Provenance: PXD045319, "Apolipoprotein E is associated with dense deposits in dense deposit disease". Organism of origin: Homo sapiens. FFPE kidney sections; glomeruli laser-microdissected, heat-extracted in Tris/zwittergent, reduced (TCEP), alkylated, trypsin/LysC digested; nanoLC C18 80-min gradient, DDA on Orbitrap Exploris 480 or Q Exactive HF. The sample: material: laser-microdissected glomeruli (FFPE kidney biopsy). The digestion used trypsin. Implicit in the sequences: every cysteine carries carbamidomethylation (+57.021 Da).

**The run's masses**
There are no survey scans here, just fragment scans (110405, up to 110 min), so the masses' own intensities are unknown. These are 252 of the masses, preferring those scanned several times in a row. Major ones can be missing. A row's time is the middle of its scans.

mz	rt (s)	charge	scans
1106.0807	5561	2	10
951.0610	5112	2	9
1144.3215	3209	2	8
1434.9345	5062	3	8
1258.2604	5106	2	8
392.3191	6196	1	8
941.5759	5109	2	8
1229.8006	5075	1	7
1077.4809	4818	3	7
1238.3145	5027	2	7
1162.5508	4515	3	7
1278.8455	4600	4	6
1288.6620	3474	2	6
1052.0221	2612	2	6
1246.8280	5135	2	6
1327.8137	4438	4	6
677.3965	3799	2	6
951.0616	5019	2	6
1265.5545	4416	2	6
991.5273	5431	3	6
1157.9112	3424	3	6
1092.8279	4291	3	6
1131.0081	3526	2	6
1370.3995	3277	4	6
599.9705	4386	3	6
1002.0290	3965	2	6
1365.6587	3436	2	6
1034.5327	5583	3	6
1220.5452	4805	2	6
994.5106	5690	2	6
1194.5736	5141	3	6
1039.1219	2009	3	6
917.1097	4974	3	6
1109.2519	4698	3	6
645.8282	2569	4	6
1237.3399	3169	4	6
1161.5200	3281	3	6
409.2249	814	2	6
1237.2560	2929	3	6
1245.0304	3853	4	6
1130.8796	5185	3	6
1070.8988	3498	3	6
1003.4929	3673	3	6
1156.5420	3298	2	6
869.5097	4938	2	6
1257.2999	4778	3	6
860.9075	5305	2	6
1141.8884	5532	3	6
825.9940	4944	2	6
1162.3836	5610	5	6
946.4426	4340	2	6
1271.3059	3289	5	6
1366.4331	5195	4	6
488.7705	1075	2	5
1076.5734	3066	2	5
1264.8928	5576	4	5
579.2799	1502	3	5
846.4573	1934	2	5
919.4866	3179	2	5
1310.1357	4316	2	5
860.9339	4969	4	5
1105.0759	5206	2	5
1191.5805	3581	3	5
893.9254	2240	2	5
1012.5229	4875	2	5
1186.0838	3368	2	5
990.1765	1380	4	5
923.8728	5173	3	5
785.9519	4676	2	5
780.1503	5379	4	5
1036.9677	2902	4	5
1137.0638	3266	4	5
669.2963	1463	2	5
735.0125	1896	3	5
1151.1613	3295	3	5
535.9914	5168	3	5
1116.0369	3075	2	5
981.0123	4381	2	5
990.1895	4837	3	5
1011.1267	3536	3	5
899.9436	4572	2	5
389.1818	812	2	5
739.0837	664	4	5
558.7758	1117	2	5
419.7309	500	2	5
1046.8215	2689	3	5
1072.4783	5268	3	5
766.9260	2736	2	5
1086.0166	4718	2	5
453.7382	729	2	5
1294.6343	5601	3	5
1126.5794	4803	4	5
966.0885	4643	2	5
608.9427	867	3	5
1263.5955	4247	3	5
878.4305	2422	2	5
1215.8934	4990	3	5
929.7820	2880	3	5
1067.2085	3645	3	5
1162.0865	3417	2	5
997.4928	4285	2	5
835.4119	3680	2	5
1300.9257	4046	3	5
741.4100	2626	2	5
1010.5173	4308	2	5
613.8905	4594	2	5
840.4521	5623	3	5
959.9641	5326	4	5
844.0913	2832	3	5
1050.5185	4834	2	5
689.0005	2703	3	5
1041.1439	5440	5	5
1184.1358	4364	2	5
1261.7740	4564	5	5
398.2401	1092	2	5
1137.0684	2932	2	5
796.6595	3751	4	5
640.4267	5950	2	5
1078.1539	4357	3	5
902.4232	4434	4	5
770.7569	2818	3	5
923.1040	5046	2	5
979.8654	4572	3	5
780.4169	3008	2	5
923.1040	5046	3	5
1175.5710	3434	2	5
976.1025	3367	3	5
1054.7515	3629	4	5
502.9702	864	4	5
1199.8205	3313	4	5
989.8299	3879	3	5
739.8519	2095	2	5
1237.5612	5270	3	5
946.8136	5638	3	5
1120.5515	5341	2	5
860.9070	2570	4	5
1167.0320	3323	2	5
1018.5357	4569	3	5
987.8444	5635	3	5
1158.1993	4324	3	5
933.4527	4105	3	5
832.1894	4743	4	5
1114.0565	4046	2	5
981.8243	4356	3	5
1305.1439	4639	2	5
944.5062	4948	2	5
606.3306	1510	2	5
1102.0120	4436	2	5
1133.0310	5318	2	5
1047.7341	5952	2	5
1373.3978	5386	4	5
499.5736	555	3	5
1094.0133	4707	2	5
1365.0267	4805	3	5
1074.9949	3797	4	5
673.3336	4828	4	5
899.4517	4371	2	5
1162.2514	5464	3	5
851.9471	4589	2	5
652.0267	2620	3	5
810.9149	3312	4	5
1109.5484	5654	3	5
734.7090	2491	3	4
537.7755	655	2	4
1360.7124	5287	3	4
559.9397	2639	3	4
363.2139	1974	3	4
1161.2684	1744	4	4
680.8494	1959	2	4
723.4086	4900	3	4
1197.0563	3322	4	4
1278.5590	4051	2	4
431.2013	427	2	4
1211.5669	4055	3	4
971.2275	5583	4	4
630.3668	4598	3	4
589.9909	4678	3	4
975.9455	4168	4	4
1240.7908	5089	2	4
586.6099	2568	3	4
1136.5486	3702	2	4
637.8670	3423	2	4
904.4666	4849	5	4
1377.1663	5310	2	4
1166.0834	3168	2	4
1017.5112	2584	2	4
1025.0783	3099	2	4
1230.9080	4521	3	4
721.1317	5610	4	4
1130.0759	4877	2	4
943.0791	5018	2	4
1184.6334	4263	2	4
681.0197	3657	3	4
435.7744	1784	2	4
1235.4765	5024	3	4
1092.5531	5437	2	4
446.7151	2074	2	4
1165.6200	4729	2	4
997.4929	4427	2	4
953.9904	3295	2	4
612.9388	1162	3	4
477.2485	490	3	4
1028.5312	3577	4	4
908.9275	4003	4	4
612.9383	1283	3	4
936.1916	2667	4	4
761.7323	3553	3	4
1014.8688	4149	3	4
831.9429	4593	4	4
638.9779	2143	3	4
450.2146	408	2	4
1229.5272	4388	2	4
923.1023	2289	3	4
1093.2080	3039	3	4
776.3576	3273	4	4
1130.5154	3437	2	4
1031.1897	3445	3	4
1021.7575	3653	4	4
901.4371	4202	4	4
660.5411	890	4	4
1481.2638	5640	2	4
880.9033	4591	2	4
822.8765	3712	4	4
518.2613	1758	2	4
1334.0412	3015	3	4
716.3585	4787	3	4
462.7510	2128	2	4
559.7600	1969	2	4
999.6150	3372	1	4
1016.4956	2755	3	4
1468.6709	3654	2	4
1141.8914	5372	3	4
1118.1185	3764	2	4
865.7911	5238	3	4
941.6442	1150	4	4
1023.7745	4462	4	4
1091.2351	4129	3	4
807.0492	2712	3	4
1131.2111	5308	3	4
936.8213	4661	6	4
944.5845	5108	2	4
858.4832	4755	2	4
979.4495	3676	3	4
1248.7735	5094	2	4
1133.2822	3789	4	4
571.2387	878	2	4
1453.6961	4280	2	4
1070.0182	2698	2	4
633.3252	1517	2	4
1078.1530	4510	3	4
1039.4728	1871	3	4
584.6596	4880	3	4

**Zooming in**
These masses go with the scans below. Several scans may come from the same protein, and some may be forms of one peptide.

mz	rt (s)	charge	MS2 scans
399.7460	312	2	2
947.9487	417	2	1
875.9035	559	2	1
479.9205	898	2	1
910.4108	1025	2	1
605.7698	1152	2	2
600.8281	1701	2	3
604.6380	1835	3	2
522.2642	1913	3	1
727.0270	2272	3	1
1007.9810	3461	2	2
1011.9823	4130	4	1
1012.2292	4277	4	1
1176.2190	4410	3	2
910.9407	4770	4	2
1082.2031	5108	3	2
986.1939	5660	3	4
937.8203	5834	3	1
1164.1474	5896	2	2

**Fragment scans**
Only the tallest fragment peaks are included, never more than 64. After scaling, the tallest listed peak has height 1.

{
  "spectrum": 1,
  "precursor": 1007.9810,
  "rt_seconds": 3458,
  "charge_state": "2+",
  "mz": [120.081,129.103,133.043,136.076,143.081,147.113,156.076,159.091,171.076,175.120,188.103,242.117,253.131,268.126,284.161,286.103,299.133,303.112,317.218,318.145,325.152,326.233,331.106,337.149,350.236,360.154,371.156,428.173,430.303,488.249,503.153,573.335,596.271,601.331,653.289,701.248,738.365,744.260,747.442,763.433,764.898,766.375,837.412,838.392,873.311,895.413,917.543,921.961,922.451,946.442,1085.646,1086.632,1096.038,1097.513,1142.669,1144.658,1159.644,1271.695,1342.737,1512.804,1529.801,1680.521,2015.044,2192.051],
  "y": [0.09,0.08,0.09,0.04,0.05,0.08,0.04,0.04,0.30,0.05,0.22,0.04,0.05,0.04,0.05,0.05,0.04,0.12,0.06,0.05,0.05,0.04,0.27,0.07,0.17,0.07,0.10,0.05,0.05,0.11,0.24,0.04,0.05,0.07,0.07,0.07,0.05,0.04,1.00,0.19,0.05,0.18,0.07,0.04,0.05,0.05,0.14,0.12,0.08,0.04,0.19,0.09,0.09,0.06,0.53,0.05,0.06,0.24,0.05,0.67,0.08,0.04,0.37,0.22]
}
Labelled peaks:
mz,ion
120.081,immonium F
129.103,y1-18
133.043,immonium C(cam)
143.081,int(P[Oxidation]G-28)
147.113,y1
171.076,int(P[Oxidation]G)
284.161,int(GIP[Oxidation])
286.103,b3
317.218,y3
318.145,int(P[Oxidation]GF)
331.106,int(P[Oxidation]GC)
371.156,int(P[Oxidation]GAE)
430.303,y4
488.249,int(P[Oxidation]GFLG)
503.153,b5
601.331,int(P[Oxidation]GFLGL)
744.260,b8
747.442,y7
873.311,b9
917.543,y9
921.961,y19^2
1085.646,y11
1142.669,y12
1271.695,y13
1342.737,y14
1512.804,y16
Putative peptide: GDP[Oxidation]GCP[Oxidation]GAEGPAGIP[Oxidation]GFLGLK
Match probability: 75%

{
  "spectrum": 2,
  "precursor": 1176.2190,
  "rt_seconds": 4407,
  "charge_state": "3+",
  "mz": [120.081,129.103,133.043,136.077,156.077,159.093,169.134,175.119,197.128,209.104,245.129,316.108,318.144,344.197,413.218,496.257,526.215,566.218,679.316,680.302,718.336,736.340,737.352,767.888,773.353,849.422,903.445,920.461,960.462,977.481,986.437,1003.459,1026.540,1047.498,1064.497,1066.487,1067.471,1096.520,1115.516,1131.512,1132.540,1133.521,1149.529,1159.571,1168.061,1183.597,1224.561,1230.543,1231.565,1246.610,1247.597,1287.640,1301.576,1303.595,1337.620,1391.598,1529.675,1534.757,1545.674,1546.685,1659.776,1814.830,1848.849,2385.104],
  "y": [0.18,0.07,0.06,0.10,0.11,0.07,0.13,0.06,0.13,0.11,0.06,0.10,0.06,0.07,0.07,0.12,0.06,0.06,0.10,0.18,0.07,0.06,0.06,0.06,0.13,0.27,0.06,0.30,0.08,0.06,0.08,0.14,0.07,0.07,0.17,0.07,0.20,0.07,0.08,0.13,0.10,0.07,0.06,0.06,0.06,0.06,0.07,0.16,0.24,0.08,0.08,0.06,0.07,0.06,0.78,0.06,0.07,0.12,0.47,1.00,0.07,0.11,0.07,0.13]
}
Labelled peaks:
mz,ion
120.081,immonium F
133.043,immonium C(cam)
136.077,immonium Y
156.077,y1
169.134,int(PV-28)
197.128,int(PV)
209.104,b2
245.129,int(PF)
316.108,y2
344.197,int(PVF)
526.215,y4-17
679.316,b6
680.302,y5
718.336,b7-18
736.340,b7
773.353,y12^2
849.422,b8
903.445,b9-17
920.461,b9
960.462,b10-17
977.481,b10
1047.498,b11-17
1064.497,b11
1067.471,y8
1224.561,b12
1301.576,y10
1337.620,b13
1545.674,y12
1659.776,y29^2
Putative peptide: AHNQDLGLAGSCLPVFSTLPFAYCNIHQVCH
Match probability: 99%

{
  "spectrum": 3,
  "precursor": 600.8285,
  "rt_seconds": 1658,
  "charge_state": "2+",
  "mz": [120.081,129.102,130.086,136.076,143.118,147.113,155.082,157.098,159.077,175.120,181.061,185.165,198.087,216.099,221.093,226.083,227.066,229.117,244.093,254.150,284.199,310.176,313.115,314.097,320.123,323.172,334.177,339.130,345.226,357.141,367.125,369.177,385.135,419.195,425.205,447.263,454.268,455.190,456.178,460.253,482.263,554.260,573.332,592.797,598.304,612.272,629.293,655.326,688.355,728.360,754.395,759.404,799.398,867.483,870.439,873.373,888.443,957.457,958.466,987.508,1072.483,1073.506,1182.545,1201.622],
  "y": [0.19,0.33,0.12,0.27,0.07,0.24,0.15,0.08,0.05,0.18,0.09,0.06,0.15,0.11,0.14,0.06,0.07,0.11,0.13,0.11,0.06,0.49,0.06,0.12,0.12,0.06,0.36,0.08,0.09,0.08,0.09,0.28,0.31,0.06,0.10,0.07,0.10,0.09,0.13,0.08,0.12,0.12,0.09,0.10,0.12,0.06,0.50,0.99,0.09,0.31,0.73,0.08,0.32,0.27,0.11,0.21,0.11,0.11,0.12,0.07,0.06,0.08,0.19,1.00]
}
Labelled peaks:
mz,ion
136.076,immonium Y
175.120,y1
221.093,b2
284.199,int(GLL)
334.177,b3
447.263,b4
598.304,y6
655.326,y7
754.395,y8
867.483,y9
Putative peptide: YGLLVGGAASHR
Match probability: 99%
Likely interfering peptide: QDSAAVGFDYK (2+), giving y1 147.113, b2 244.093, y2 310.176, y3 425.205, b7 629.293, y6 728.360, y7 799.398, y8 870.439

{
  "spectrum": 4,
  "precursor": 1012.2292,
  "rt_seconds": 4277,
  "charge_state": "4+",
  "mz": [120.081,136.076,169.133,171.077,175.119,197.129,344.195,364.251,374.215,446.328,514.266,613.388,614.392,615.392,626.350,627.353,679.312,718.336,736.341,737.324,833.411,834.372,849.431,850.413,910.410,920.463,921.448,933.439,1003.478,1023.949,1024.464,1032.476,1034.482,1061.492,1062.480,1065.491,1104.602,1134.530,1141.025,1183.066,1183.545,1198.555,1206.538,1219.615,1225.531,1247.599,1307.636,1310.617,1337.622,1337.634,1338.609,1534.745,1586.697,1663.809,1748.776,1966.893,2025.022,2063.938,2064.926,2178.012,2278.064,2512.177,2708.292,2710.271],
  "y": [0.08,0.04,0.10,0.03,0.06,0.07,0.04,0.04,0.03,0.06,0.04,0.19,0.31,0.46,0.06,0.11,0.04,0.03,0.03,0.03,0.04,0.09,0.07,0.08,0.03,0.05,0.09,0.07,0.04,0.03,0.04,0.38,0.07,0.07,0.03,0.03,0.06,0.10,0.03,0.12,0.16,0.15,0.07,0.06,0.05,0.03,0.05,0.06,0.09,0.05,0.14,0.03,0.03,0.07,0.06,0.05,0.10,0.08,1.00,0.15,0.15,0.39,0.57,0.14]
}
Labelled peaks:
mz,ion
120.081,immonium F
136.076,immonium Y
169.133,int(PV-28)
175.119,y1
197.129,int(PV)
344.195,int(PVF)
374.215,y3
718.336,b14^2
737.324,b7
834.372,y6
850.413,b8
910.410,y14^2
921.448,b9
933.439,y7
1023.949,y16-17^2
1032.476,y16^2
1061.492,y8
1065.491,b11
1183.066,y19^2
1198.555,y9
1225.531,b12
1247.599,y20-18^2
1310.617,a13
1338.609,b13
1534.745,b15
1663.809,b16-18
1748.776,y13
1966.893,y15
2063.938,y16
2278.064,y18
2512.177,y20
2708.292,y22
Putative peptide: AHN[Deamidated]QDLGLAGSCLPVFSTLPFAYCNIHQVCHYAQR
Match probability: 45%
Next best: AHNQ[Deamidated]DLGLAGSCLPVFSTLPFAYCNIHQVCHYAQR, 30%
Positional isomers that this scan does not fully resolve.

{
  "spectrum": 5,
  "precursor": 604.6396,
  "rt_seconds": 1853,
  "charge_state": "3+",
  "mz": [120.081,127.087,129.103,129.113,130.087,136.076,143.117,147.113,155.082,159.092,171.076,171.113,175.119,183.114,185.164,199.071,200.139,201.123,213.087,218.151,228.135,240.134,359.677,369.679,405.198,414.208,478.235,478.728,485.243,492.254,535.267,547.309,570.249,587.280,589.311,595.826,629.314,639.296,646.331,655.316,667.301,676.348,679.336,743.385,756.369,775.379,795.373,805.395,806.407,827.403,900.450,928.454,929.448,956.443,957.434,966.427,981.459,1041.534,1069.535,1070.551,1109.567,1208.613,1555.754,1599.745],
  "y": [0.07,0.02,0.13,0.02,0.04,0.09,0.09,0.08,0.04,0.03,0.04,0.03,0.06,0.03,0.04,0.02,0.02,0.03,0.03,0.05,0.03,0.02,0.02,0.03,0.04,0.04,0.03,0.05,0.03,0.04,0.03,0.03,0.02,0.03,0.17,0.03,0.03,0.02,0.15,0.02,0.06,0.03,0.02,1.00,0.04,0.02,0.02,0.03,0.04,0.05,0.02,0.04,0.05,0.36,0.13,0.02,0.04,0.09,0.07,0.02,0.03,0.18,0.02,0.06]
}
Labelled peaks:
mz,ion
120.081,immonium F
127.087,int(PG-28)
129.113,immonium R
155.082,int(PG)
171.076,int(P[Oxidation]G)
175.119,y1
369.679,b8-18^2
405.198,b9-18^2
414.208,b9^2
478.728,b10^2
485.243,b5
492.254,y4
535.267,b11^2
589.311,y5
646.331,y6
655.316,b7
743.385,y7
756.369,b8
827.403,b9
928.454,a10
956.443,b10
1041.534,a11
1069.535,b11
Putative peptide: GRP[Oxidation]GTP[Oxidation]GTAEIPGPP[Oxidation]GFR
Match probability: 70%

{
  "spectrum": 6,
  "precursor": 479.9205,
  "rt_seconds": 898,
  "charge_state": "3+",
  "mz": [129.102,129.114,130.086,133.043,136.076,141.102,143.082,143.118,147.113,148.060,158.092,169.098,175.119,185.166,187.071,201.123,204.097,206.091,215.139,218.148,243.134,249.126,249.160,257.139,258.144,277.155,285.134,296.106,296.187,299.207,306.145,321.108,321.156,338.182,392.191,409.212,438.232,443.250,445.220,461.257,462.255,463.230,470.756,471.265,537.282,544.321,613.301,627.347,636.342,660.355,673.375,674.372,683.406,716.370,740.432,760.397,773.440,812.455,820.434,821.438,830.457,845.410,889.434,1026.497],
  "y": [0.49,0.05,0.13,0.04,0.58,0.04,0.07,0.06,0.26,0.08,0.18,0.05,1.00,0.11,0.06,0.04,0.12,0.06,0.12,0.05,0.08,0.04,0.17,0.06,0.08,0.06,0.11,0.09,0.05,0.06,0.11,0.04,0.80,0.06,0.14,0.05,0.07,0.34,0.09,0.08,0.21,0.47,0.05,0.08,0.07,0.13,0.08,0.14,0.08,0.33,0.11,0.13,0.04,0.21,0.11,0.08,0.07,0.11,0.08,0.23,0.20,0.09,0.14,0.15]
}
Labelled peaks: no ion series assigned
Putative peptide: none found

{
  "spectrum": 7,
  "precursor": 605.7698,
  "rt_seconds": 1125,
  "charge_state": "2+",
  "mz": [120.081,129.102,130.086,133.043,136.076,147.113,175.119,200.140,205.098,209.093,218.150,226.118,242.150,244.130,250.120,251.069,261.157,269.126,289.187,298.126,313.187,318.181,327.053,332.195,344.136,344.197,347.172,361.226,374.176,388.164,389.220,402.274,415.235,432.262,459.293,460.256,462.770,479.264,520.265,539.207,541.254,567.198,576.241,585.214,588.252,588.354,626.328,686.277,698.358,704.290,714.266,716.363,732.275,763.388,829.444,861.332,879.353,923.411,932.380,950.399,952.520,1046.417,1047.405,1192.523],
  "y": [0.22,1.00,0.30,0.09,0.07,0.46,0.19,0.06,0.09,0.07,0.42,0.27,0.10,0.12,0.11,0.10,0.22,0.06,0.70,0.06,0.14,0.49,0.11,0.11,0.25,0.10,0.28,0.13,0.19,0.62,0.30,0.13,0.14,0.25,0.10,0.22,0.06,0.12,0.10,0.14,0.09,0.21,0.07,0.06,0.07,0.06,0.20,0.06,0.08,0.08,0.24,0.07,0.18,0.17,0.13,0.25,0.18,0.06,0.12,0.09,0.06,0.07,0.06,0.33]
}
Labelled peaks:
mz,ion
120.081,immonium F
129.102,y1-18
130.086,y1-17
133.043,immonium C(cam)
147.113,y1
244.130,y2-17
261.157,y2
332.195,y3
479.264,y4
541.254,y9^2
567.198,b5-18
585.214,b5
626.328,y5
704.290,a6
714.266,b6-18
732.275,b6
763.388,y6
861.332,b7-18
879.353,b7
923.411,y7
932.380,b8-18
950.399,b8
1046.417,b9-18
1047.405,b9-17
Putative peptide: Q[Deamidated]GTCHFFANK
Match probability: 99%

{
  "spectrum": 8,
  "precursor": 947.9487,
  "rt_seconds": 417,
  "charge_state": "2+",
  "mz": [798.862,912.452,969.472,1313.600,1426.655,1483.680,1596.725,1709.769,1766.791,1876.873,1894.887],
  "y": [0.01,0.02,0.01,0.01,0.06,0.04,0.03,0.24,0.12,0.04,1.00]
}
Labelled peaks:
mz,ion
798.862,y18^2
912.452,y10
969.472,y11
1313.600,y15
1426.655,y16
1483.680,y17
1596.725,y18
1709.769,y19
1766.791,y20
1894.887,precursor
Putative peptide: KGP[Oxidation]P[Oxidation]GP[Oxidation]P[Oxidation]GSSGP[Oxidation]P[Oxidation]GPAGATGR
Match probability: 20%
Next best: KGP[Oxidation]P[Oxidation]GP[Oxidation]P[Oxidation]GSSGPP[Oxidation]GP[Oxidation]AGATGR, 20%
Positional isomers that this scan does not fully resolve.

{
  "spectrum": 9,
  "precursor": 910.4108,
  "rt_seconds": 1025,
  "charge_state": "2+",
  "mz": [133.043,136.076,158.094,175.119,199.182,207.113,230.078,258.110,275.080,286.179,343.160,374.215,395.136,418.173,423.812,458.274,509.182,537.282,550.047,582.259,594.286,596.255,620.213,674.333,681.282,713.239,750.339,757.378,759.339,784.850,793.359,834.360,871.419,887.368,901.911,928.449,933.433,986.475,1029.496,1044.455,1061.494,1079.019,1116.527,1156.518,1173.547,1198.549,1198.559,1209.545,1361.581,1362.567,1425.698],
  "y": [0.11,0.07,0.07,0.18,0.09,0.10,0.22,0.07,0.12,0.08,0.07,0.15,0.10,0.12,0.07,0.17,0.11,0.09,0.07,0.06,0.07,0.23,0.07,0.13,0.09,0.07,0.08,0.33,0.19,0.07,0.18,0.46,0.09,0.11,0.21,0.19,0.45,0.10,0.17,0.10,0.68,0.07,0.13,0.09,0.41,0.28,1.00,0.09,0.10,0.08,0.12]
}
Labelled peaks:
mz,ion
133.043,immonium C(cam)
136.076,immonium Y
158.094,y1-17
175.119,y1
207.113,a2
275.080,int(CN)
374.215,y3
395.136,b3
509.182,b4
537.282,y4
674.333,y5
759.339,b6
784.850,y12-17^2
793.359,y12^2
834.360,y6
887.368,b7
901.911,precursor-17^2
933.433,y7
1044.455,y8-17
1061.494,y8
1198.549,y9
1425.698,y11
Putative peptide: AYCNIHQVCHYAQR
Match probability: 99%

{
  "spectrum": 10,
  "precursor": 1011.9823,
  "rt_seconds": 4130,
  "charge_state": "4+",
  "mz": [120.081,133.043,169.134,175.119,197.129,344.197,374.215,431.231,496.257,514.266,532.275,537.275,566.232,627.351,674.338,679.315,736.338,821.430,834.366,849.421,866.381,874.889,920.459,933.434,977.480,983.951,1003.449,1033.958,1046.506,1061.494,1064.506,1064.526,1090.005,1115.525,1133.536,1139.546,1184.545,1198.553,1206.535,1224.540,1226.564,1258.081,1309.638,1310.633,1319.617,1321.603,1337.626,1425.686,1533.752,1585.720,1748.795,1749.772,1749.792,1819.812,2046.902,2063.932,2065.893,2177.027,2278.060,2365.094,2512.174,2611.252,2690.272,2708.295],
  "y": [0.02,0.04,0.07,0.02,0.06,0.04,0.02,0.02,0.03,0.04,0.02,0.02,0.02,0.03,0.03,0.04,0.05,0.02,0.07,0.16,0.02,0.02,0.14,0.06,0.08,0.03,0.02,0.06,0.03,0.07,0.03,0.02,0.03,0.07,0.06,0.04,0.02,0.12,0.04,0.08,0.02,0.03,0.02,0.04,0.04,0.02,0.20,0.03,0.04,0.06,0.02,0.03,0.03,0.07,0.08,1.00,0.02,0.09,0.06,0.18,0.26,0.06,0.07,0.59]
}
Compared with scan 2, the neutral mass is about 518.26 Da heavier. Recurring here: that scan's b6, b7, b8, b9, b10, b11, b12 and b13. Moved by the same mass: scan 2's y1 to 674.338 (y5 here), y2 to 834.366 (y6 here), y5 to 1198.553 (y9 here), y8 to 1585.720 (y12 here), y10 to 1819.812 (y14 here).
Labelled peaks:
mz,ion
120.081,immonium F
133.043,immonium C(cam)
169.134,int(PV-28)
175.119,y1
197.129,int(PV)
344.197,int(PVF)
374.215,y3
431.231,int(PVFS)
532.275,int(PVFST)
537.275,y4
566.232,b5
674.338,y5
679.315,b6
736.338,b7
821.430,a8
834.366,y6
849.421,b8
866.381,y13-17^2
874.889,y13^2
920.459,b9
933.434,y7
977.480,b10
983.951,y15^2
1046.506,b11-18
1061.494,y8
1064.506,b11
1139.546,y18^2
1198.553,y9
1206.535,b12-18
1224.540,b12
1309.638,a13
1310.633,b24^2
1319.617,b13-18
1337.626,b13
1425.686,y11
1533.752,b15
1585.720,y12
1748.795,y13
1749.792,y13+i
1819.812,y14
2046.902,y16-17
2063.932,y16
2177.027,y17
2278.060,y18
2365.094,y19
2512.174,y20
2611.252,y21
2690.272,y22-18
2708.295,y22
Putative peptide: AHNQDLGLAGSCLPVFSTLPFAYCNIHQVCHYAQR
Match probability: 98%

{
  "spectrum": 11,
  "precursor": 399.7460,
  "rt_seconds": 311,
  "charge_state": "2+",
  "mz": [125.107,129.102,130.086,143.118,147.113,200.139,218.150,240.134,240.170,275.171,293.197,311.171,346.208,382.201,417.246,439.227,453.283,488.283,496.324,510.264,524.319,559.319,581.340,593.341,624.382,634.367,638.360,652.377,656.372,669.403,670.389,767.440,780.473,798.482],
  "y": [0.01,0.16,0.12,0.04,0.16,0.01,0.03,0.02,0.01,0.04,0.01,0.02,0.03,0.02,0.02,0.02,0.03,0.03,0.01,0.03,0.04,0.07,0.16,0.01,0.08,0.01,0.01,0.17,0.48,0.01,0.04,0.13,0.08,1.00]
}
Labelled peaks:
mz,ion
129.102,y1-18
130.086,y1-17
147.113,y1
200.139,y2-18
218.150,y2
581.340,b6
624.382,a7
634.367,b7-18
652.377,b7
670.389,y7
798.482,precursor
Putative peptide: KNPGIAAK
Match probability: 55%

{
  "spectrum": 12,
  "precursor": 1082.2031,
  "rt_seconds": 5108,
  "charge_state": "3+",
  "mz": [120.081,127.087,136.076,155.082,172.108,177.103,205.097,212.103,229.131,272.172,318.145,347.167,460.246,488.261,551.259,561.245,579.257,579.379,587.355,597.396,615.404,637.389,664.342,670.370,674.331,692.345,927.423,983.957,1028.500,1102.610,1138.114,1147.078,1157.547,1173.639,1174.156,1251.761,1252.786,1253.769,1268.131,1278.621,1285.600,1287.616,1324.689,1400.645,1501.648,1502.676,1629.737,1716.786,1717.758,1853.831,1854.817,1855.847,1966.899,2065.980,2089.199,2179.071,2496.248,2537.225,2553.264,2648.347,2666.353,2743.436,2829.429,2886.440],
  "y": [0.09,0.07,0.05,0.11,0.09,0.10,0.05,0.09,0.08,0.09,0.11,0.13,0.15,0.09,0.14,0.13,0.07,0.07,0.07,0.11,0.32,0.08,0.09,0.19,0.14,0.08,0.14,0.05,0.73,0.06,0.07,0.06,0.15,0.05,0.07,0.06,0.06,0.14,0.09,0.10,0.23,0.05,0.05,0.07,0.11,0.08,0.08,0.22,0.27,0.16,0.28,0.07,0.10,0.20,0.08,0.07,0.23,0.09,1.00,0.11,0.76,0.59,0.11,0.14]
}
Labelled peaks:
mz,ion
120.081,immonium F
127.087,int(GP-28)
136.076,immonium Y
155.082,int(GP)
177.103,a2
205.097,b2
212.103,int(GPG)
272.172,y2
318.145,int(PGY)
551.259,a6
561.245,b6-18
579.257,b6
664.342,a7
670.370,y6
674.331,b7-18
692.345,b7
927.423,y16^2
983.957,y17^2
1028.500,y9
1157.547,y10
1268.131,y23-18^2
1285.600,y11
1324.689,y24-18^2
1400.645,y12
1629.737,y14
1716.786,y15
1853.831,y16
1966.899,y17
2065.980,y18
2179.071,y19
2496.248,y22
2553.264,y23
2648.347,y24-18
2666.353,y24
2829.429,y25
2886.440,y26
Putative peptide: GFGPGYLGGFLLVLHSQTDQEPTCPLGMPR
Match probability: 99%

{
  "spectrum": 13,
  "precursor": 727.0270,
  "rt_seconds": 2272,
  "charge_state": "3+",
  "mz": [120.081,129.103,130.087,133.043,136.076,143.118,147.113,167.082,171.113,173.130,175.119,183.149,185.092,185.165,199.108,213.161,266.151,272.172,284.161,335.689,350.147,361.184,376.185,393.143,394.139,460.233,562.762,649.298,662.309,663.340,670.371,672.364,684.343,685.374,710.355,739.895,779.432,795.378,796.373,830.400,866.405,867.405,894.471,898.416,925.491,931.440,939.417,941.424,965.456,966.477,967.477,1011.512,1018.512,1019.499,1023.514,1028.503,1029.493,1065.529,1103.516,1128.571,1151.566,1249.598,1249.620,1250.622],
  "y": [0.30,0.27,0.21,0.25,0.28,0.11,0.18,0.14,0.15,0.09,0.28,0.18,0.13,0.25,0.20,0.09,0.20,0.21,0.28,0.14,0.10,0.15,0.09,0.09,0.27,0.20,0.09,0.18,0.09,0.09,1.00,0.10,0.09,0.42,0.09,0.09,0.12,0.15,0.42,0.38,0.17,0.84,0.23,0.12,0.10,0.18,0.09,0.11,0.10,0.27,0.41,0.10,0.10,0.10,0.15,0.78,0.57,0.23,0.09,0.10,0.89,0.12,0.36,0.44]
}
Compared with scan 12, this peptide measures about 1065.53 Da lighter. Recurring here: that scan's y2, y6 and y9.
Labelled peaks:
mz,ion
133.043,immonium C(cam)
175.119,y1
185.165,a2
213.161,b2
272.172,y2
335.689,y6^2
460.233,y4
670.371,y6
830.400,y7
894.471,b8
931.440,y8
1028.503,y9
1151.566,b10
Putative peptide: LVLHSQTDQEPTCPLGMPR
Match probability: 99%

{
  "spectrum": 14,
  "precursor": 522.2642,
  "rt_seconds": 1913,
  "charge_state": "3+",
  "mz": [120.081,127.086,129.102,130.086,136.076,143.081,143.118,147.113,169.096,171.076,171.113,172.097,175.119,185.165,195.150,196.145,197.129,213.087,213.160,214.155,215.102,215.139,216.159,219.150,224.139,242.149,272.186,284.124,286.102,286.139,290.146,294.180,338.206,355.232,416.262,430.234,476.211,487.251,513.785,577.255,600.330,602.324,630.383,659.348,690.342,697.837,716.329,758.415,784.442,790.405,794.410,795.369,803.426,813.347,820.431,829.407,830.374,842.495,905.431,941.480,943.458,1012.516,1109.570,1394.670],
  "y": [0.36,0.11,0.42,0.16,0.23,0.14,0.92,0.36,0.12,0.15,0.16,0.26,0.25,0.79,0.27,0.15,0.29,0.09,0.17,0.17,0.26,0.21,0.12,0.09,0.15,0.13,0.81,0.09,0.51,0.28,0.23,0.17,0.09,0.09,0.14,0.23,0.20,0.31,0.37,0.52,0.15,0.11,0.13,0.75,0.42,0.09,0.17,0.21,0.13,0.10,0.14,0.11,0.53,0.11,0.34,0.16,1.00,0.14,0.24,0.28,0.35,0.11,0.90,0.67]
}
Labelled peaks:
mz,ion
120.081,immonium F
129.102,y1-18
130.086,y1-17
143.118,a2
147.113,y1
171.113,b2
284.124,int(DPA)
286.102,int(P[Oxidation]GD)
430.234,y4
487.251,y5
600.330,y6
697.837,y14^2
794.410,y8
941.480,y9
1012.516,y10
1109.570,y11
1394.670,y14
Putative peptide: GIP[Oxidation]GDPAFGHLGP[Oxidation]P[Oxidation]GK
Match probability: 70%

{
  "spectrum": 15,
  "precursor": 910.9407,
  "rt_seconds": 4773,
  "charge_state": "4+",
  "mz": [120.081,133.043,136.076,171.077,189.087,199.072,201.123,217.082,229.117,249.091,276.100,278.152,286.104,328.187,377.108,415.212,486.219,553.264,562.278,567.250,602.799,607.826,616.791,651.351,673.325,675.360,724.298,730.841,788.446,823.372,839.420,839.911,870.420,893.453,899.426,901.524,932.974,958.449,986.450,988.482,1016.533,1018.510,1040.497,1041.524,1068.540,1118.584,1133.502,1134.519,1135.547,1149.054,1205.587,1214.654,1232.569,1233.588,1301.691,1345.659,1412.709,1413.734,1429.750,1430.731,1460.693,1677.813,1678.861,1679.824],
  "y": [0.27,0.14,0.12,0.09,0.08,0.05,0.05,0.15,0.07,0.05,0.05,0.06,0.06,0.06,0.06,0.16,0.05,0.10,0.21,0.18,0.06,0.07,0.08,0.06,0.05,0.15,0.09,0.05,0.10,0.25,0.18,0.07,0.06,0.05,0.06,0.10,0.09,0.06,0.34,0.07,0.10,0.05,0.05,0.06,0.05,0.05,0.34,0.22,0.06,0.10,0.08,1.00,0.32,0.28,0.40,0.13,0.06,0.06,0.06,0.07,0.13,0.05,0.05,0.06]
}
Labelled peaks:
mz,ion
120.081,immonium F
133.043,immonium C(cam)
136.076,immonium Y
189.087,a2
199.072,b2-18
201.123,int(VT)
217.082,b2
229.117,int(LD)
249.091,int(TM[Oxidation])
276.100,int(M[Oxidation]Q)
278.152,y2
328.187,int(VLD)
377.108,b3
415.212,y3
562.278,y4
567.250,b9^2
607.826,y10^2
616.791,b10^2
651.351,y11^2
673.325,b11^2
675.360,y5
724.298,b6
730.841,b12^2
788.446,y6
823.372,b7
839.420,y14^2
901.524,y7
986.450,b8
988.482,y17-17^2
1040.497,y18^2
1133.502,b9
1214.654,y10
1232.569,b10
1301.691,y11
1345.659,b11
1412.709,y12-17
1429.750,y12
1460.693,b12
1677.813,y14
Putative peptide: TDCPIHVYFVLDTSESVTM[Oxidation]QSPTDILLFHMK
Match probability: 99%

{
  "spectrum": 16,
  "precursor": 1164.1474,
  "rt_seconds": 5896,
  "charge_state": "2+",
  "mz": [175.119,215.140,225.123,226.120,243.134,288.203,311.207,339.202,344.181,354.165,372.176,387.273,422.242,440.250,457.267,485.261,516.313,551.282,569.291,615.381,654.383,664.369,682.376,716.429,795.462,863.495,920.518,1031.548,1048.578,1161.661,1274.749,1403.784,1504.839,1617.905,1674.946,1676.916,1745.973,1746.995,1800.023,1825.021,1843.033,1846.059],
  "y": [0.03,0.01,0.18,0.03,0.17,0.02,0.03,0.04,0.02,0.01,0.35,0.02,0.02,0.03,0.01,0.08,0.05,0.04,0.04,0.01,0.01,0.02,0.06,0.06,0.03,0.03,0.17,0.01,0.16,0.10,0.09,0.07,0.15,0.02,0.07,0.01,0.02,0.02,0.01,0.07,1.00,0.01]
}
Labelled peaks:
mz,ion
175.119,y1
215.140,a2
225.123,b2-18
226.120,int(PAG)
243.134,b2
288.203,y2
339.202,int(IPAG)
344.181,a3
354.165,b3-18
372.176,b3
387.273,y3
440.250,int(PAGLT)
457.267,a4
485.261,b4
516.313,y4
569.291,int(PAGLTE)
615.381,y5
716.429,y6
863.495,y7
920.518,y8
1031.548,y9-17
1048.578,y9
1161.661,y10
1274.749,y11
1403.784,y12
1504.839,y13
1617.905,y14
1674.946,y15
1745.973,y16
1825.021,y17-18
1843.033,y17
Putative peptide: [Acetyl]-SIEIPAGLTELLQGFTVEVLR
Match probability: 99%

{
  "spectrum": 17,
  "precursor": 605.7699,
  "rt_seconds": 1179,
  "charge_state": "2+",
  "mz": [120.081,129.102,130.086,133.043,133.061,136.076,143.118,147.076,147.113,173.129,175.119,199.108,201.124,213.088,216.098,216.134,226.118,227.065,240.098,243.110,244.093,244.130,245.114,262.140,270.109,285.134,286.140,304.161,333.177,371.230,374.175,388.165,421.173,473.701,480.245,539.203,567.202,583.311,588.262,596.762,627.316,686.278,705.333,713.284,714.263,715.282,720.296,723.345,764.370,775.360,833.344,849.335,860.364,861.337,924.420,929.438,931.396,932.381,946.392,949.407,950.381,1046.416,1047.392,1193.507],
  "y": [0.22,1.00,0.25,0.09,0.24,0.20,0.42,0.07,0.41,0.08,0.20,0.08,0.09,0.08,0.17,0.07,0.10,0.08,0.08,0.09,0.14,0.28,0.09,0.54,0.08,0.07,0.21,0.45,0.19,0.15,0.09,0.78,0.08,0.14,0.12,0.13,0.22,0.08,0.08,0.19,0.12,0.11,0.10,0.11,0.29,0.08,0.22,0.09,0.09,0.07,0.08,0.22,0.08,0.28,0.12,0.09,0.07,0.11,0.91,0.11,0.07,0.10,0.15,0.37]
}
Labelled peaks:
mz,ion
120.081,immonium F
129.102,y1-18
130.086,y1-17
133.043,immonium C(cam)
147.113,y1
244.130,y2-18
245.114,y2-17
262.140,y2
270.109,b3-17
333.177,y3
374.175,y6-17^2
480.245,y4
567.202,b5-17
596.762,precursor-18^2
627.316,y5
713.284,b6-18
714.263,b6-17
764.370,y6
860.364,b7-18
861.337,b7-17
931.396,b8-18
932.381,b8-17
949.407,b8
1046.416,b9-18
1047.392,b9-17
Putative peptide: QGTCHFFAN[Deamidated]K
Match probability: 99%

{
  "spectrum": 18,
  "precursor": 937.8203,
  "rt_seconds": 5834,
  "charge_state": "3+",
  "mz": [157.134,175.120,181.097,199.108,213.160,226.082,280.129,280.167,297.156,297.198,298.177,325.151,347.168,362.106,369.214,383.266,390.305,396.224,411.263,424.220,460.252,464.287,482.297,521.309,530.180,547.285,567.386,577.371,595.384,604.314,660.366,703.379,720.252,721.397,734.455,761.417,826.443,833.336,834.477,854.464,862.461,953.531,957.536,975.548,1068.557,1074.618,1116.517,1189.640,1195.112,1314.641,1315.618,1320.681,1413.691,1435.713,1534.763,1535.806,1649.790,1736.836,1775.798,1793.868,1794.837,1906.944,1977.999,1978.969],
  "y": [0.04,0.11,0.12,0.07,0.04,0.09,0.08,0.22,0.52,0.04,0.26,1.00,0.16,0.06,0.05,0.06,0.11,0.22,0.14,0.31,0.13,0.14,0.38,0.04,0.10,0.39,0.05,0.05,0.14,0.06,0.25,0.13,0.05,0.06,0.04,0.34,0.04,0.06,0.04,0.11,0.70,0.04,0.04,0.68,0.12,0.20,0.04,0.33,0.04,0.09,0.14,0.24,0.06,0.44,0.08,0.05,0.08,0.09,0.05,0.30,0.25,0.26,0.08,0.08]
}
Labelled peaks:
mz,ion
175.120,y1
181.097,int(PT-18)
199.108,int(PT)
213.160,int(VL)
226.082,b2
280.167,int(VPT-18)
297.156,a3
298.177,int(VPT)
325.151,b3
347.168,y3
396.224,a4
411.263,int(PTVL)
424.220,b4
460.252,y4
482.297,int(PTVLA)
547.285,y5
595.384,int(PTVLAL)
604.314,b6-18
660.366,y6
703.379,b7-18
721.397,b7
761.417,y7
834.477,b8
862.461,y8
957.536,y9-18
975.548,y9
1074.618,y10
1189.640,y11
1320.681,y12
1435.713,y13
1534.763,y14
1649.790,y15
1736.836,y16
1793.868,y17
1906.944,y18
1977.999,y19
Putative peptide: [Gln->pyro-Glu]-QNVVPTVLALGSDVDMDVLTTLSLGDR
Match probability: 99%

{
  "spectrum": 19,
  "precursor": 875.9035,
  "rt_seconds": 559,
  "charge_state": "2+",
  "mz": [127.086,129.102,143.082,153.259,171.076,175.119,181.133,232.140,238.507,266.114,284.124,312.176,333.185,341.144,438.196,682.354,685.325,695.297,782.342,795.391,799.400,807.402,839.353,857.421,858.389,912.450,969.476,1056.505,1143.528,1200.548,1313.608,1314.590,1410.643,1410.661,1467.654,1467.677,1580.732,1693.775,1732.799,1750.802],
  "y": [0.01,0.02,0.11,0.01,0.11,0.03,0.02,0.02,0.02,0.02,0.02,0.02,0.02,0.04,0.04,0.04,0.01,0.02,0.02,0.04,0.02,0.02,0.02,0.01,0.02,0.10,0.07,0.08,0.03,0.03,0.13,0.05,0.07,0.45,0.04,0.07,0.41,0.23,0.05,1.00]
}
Labelled peaks:
mz,ion
143.082,a2
171.076,b2
175.119,y1
232.140,y2
266.114,b3-18
284.124,b3
333.185,y3
341.144,b4
438.196,b5
695.297,b8
782.342,b9
799.400,y9
839.353,b10
912.450,y10
969.476,y11
1056.505,y12
1143.528,y13
1200.548,y14
1313.608,y15
1410.661,y16
1467.677,y17
1580.732,y18
1693.775,y19
1750.802,precursor
Putative peptide: GP[Oxidation]P[Oxidation]GPP[Oxidation]GSSGP[Oxidation]P[Oxidation]GPAGATGR
Match probability: 55%
Next best: GP[Oxidation]P[Oxidation]GPP[Oxidation]GSSGP[Oxidation]PGP[Oxidation]AGATGR, 10%; GP[Oxidation]P[Oxidation]GPP[Oxidation]GSSGPP[Oxidation]GP[Oxidation]AGATGR, 10%
Positional isomers that this scan does not fully resolve.

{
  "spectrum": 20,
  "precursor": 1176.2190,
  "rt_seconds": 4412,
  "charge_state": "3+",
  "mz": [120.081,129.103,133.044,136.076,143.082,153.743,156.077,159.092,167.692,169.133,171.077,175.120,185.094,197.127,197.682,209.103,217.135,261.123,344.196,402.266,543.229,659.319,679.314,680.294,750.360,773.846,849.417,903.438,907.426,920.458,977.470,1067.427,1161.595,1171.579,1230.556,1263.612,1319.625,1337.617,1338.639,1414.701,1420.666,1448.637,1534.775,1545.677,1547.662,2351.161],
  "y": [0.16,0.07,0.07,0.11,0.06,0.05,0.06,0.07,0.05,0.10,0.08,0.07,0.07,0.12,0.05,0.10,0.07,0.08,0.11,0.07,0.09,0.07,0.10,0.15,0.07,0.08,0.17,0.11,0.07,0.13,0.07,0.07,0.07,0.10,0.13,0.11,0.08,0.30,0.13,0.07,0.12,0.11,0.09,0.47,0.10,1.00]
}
Same precursor as scan 2 and at about the same time. Shared peaks include that scan's b6, b8, b9, b10, b13, y1, y5 and y12.
Labelled peaks:
mz,ion
120.081,immonium F
133.044,immonium C(cam)
136.076,immonium Y
156.077,y1
169.133,int(PV-28)
197.127,int(PV)
209.103,b2
344.196,int(PVF)
543.229,y4
679.314,b6
680.294,y5
849.417,b8
903.438,b9-17
907.426,y7
920.458,b9
977.470,b10
1319.625,b13-18
1337.617,b13
1448.637,y11
1545.677,y12
Putative peptide: AHNQDLGLAGSCLPVFSTLPFAYCNIHQVCH
Match probability: 90%

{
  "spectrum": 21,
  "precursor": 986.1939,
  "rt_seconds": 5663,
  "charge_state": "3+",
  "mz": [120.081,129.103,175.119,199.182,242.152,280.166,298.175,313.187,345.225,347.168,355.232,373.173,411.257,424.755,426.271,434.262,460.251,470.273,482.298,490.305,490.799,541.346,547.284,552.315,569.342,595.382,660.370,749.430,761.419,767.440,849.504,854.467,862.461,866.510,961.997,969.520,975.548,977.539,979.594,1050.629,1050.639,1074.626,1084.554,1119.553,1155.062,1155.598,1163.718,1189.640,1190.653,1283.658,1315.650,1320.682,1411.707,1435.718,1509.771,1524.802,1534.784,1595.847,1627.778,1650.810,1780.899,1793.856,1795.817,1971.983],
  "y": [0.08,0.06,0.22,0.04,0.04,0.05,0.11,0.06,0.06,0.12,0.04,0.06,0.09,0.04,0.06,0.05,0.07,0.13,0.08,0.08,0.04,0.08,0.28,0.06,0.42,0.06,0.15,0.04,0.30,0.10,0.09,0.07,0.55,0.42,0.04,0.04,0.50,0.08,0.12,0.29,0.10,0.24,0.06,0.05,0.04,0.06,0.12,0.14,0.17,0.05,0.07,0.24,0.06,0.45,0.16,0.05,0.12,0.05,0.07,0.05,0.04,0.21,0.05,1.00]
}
Relative to scan 18, this peptide measures about 145.12 Da heavier. Recurring here: that scan's y8, y9, y10, y11, y12, y13, y14 and y17. Shifted by that mass: that scan's b3 to 470.273 (b4 here), b4 to 569.342 (b5 here), b7 to 866.510 (b8 here), b8 to 979.594 (b9 here).
Labelled peaks:
mz,ion
175.119,y1
242.152,int(ALG)
280.166,int(VPT-18)
298.175,int(VPT)
313.187,int(NVV)
347.168,y3
355.232,int(LALG)
373.173,int(LGSD)
411.257,int(PTVL)
424.755,b8-18^2
460.251,y4
470.273,b4
482.298,int(PTVLA)
490.305,b9^2
541.346,a5
547.284,y5
552.315,b5-17
569.342,b5
595.382,int(PTVLAL)
660.370,y6
749.430,b7-18
761.419,y7
767.440,b7
862.461,y8
866.510,b8
975.548,y9
979.594,b9
1050.629,b10
1074.626,y10
1163.718,b11
1189.640,y11
1320.682,y12
1435.718,y13
1534.784,y14
1793.856,y17
Putative peptide: KQNVVPTVLALGSDVDMDVLTTLSLGDR
Match probability: 99%

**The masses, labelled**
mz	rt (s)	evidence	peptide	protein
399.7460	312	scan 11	KNPGIAAK (uncertain)	-
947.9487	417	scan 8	KGP[Oxidation]P[Oxidation]GP[Oxidation]P[Oxidation]GSSGP[Oxidation]P[Oxidation]GPAGATGR (only a guess)	COL4A4, if the peptide is right
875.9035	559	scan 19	GP[Oxidation]P[Oxidation]GPP[Oxidation]GSSGP[Oxidation]P[Oxidation]GPAGATGR (uncertain)	COL4A4, if the peptide is right
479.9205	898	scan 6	no label	-
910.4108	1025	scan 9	AYCNIHQVCHYAQR	COL4A4
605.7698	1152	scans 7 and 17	QGTCHFFAN[Deamidated]K	COL4A4
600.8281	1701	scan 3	YGLLVGGAASHR	QPRT
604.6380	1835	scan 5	GRP[Oxidation]GTP[Oxidation]GTAEIPGPP[Oxidation]GFR (uncertain)	COL4A4, if the peptide is right
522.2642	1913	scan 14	GIP[Oxidation]GDPAFGHLGP[Oxidation]P[Oxidation]GK (uncertain)	COL4A4, if the peptide is right
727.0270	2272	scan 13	LVLHSQTDQEPTCPLGMPR	COL4A4
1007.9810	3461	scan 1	GDP[Oxidation]GCP[Oxidation]GAEGPAGIP[Oxidation]GFLGLK (uncertain)	COL4A4, if the peptide is right
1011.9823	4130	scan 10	AHNQDLGLAGSCLPVFSTLPFAYCNIHQVCHYAQR	COL4A4
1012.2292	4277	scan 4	AHN[Deamidated]QDLGLAGSCLPVFSTLPFAYCNIHQVCHYAQR (only a guess)	COL4A4, if the peptide is right
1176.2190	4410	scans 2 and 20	AHNQDLGLAGSCLPVFSTLPFAYCNIHQVCH	COL4A4
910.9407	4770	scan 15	TDCPIHVYFVLDTSESVTM[Oxidation]QSPTDILLFHMK	COL6A2
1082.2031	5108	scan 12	GFGPGYLGGFLLVLHSQTDQEPTCPLGMPR	COL4A4
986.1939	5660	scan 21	KQNVVPTVLALGSDVDMDVLTTLSLGDR	COL6A2
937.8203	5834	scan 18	[Gln->pyro-Glu]-QNVVPTVLALGSDVDMDVLTTLSLGDR	COL6A2
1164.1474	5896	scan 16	[Acetyl]-SIEIPAGLTELLQGFTVEVLR	PRKAR2B

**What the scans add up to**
- Scans 2, 7, 9, 10, 12, 13, 17 and 20: 6 peptides of Collagen alpha-4(IV) chain (COL4A4, P53420). These scans cover residues 1457-1486, 1502-1536 and 1638-1647 of its 1690 residues. Scans 1, 4, 5, 8, 14 and 19 may belong here too.
- Scans 15, 18 and 21: 3 peptides of Collagen alpha-2(VI) chain (COL6A2, P12110). These scans cover residues 41-71 and 966-993 of its 1019 residues.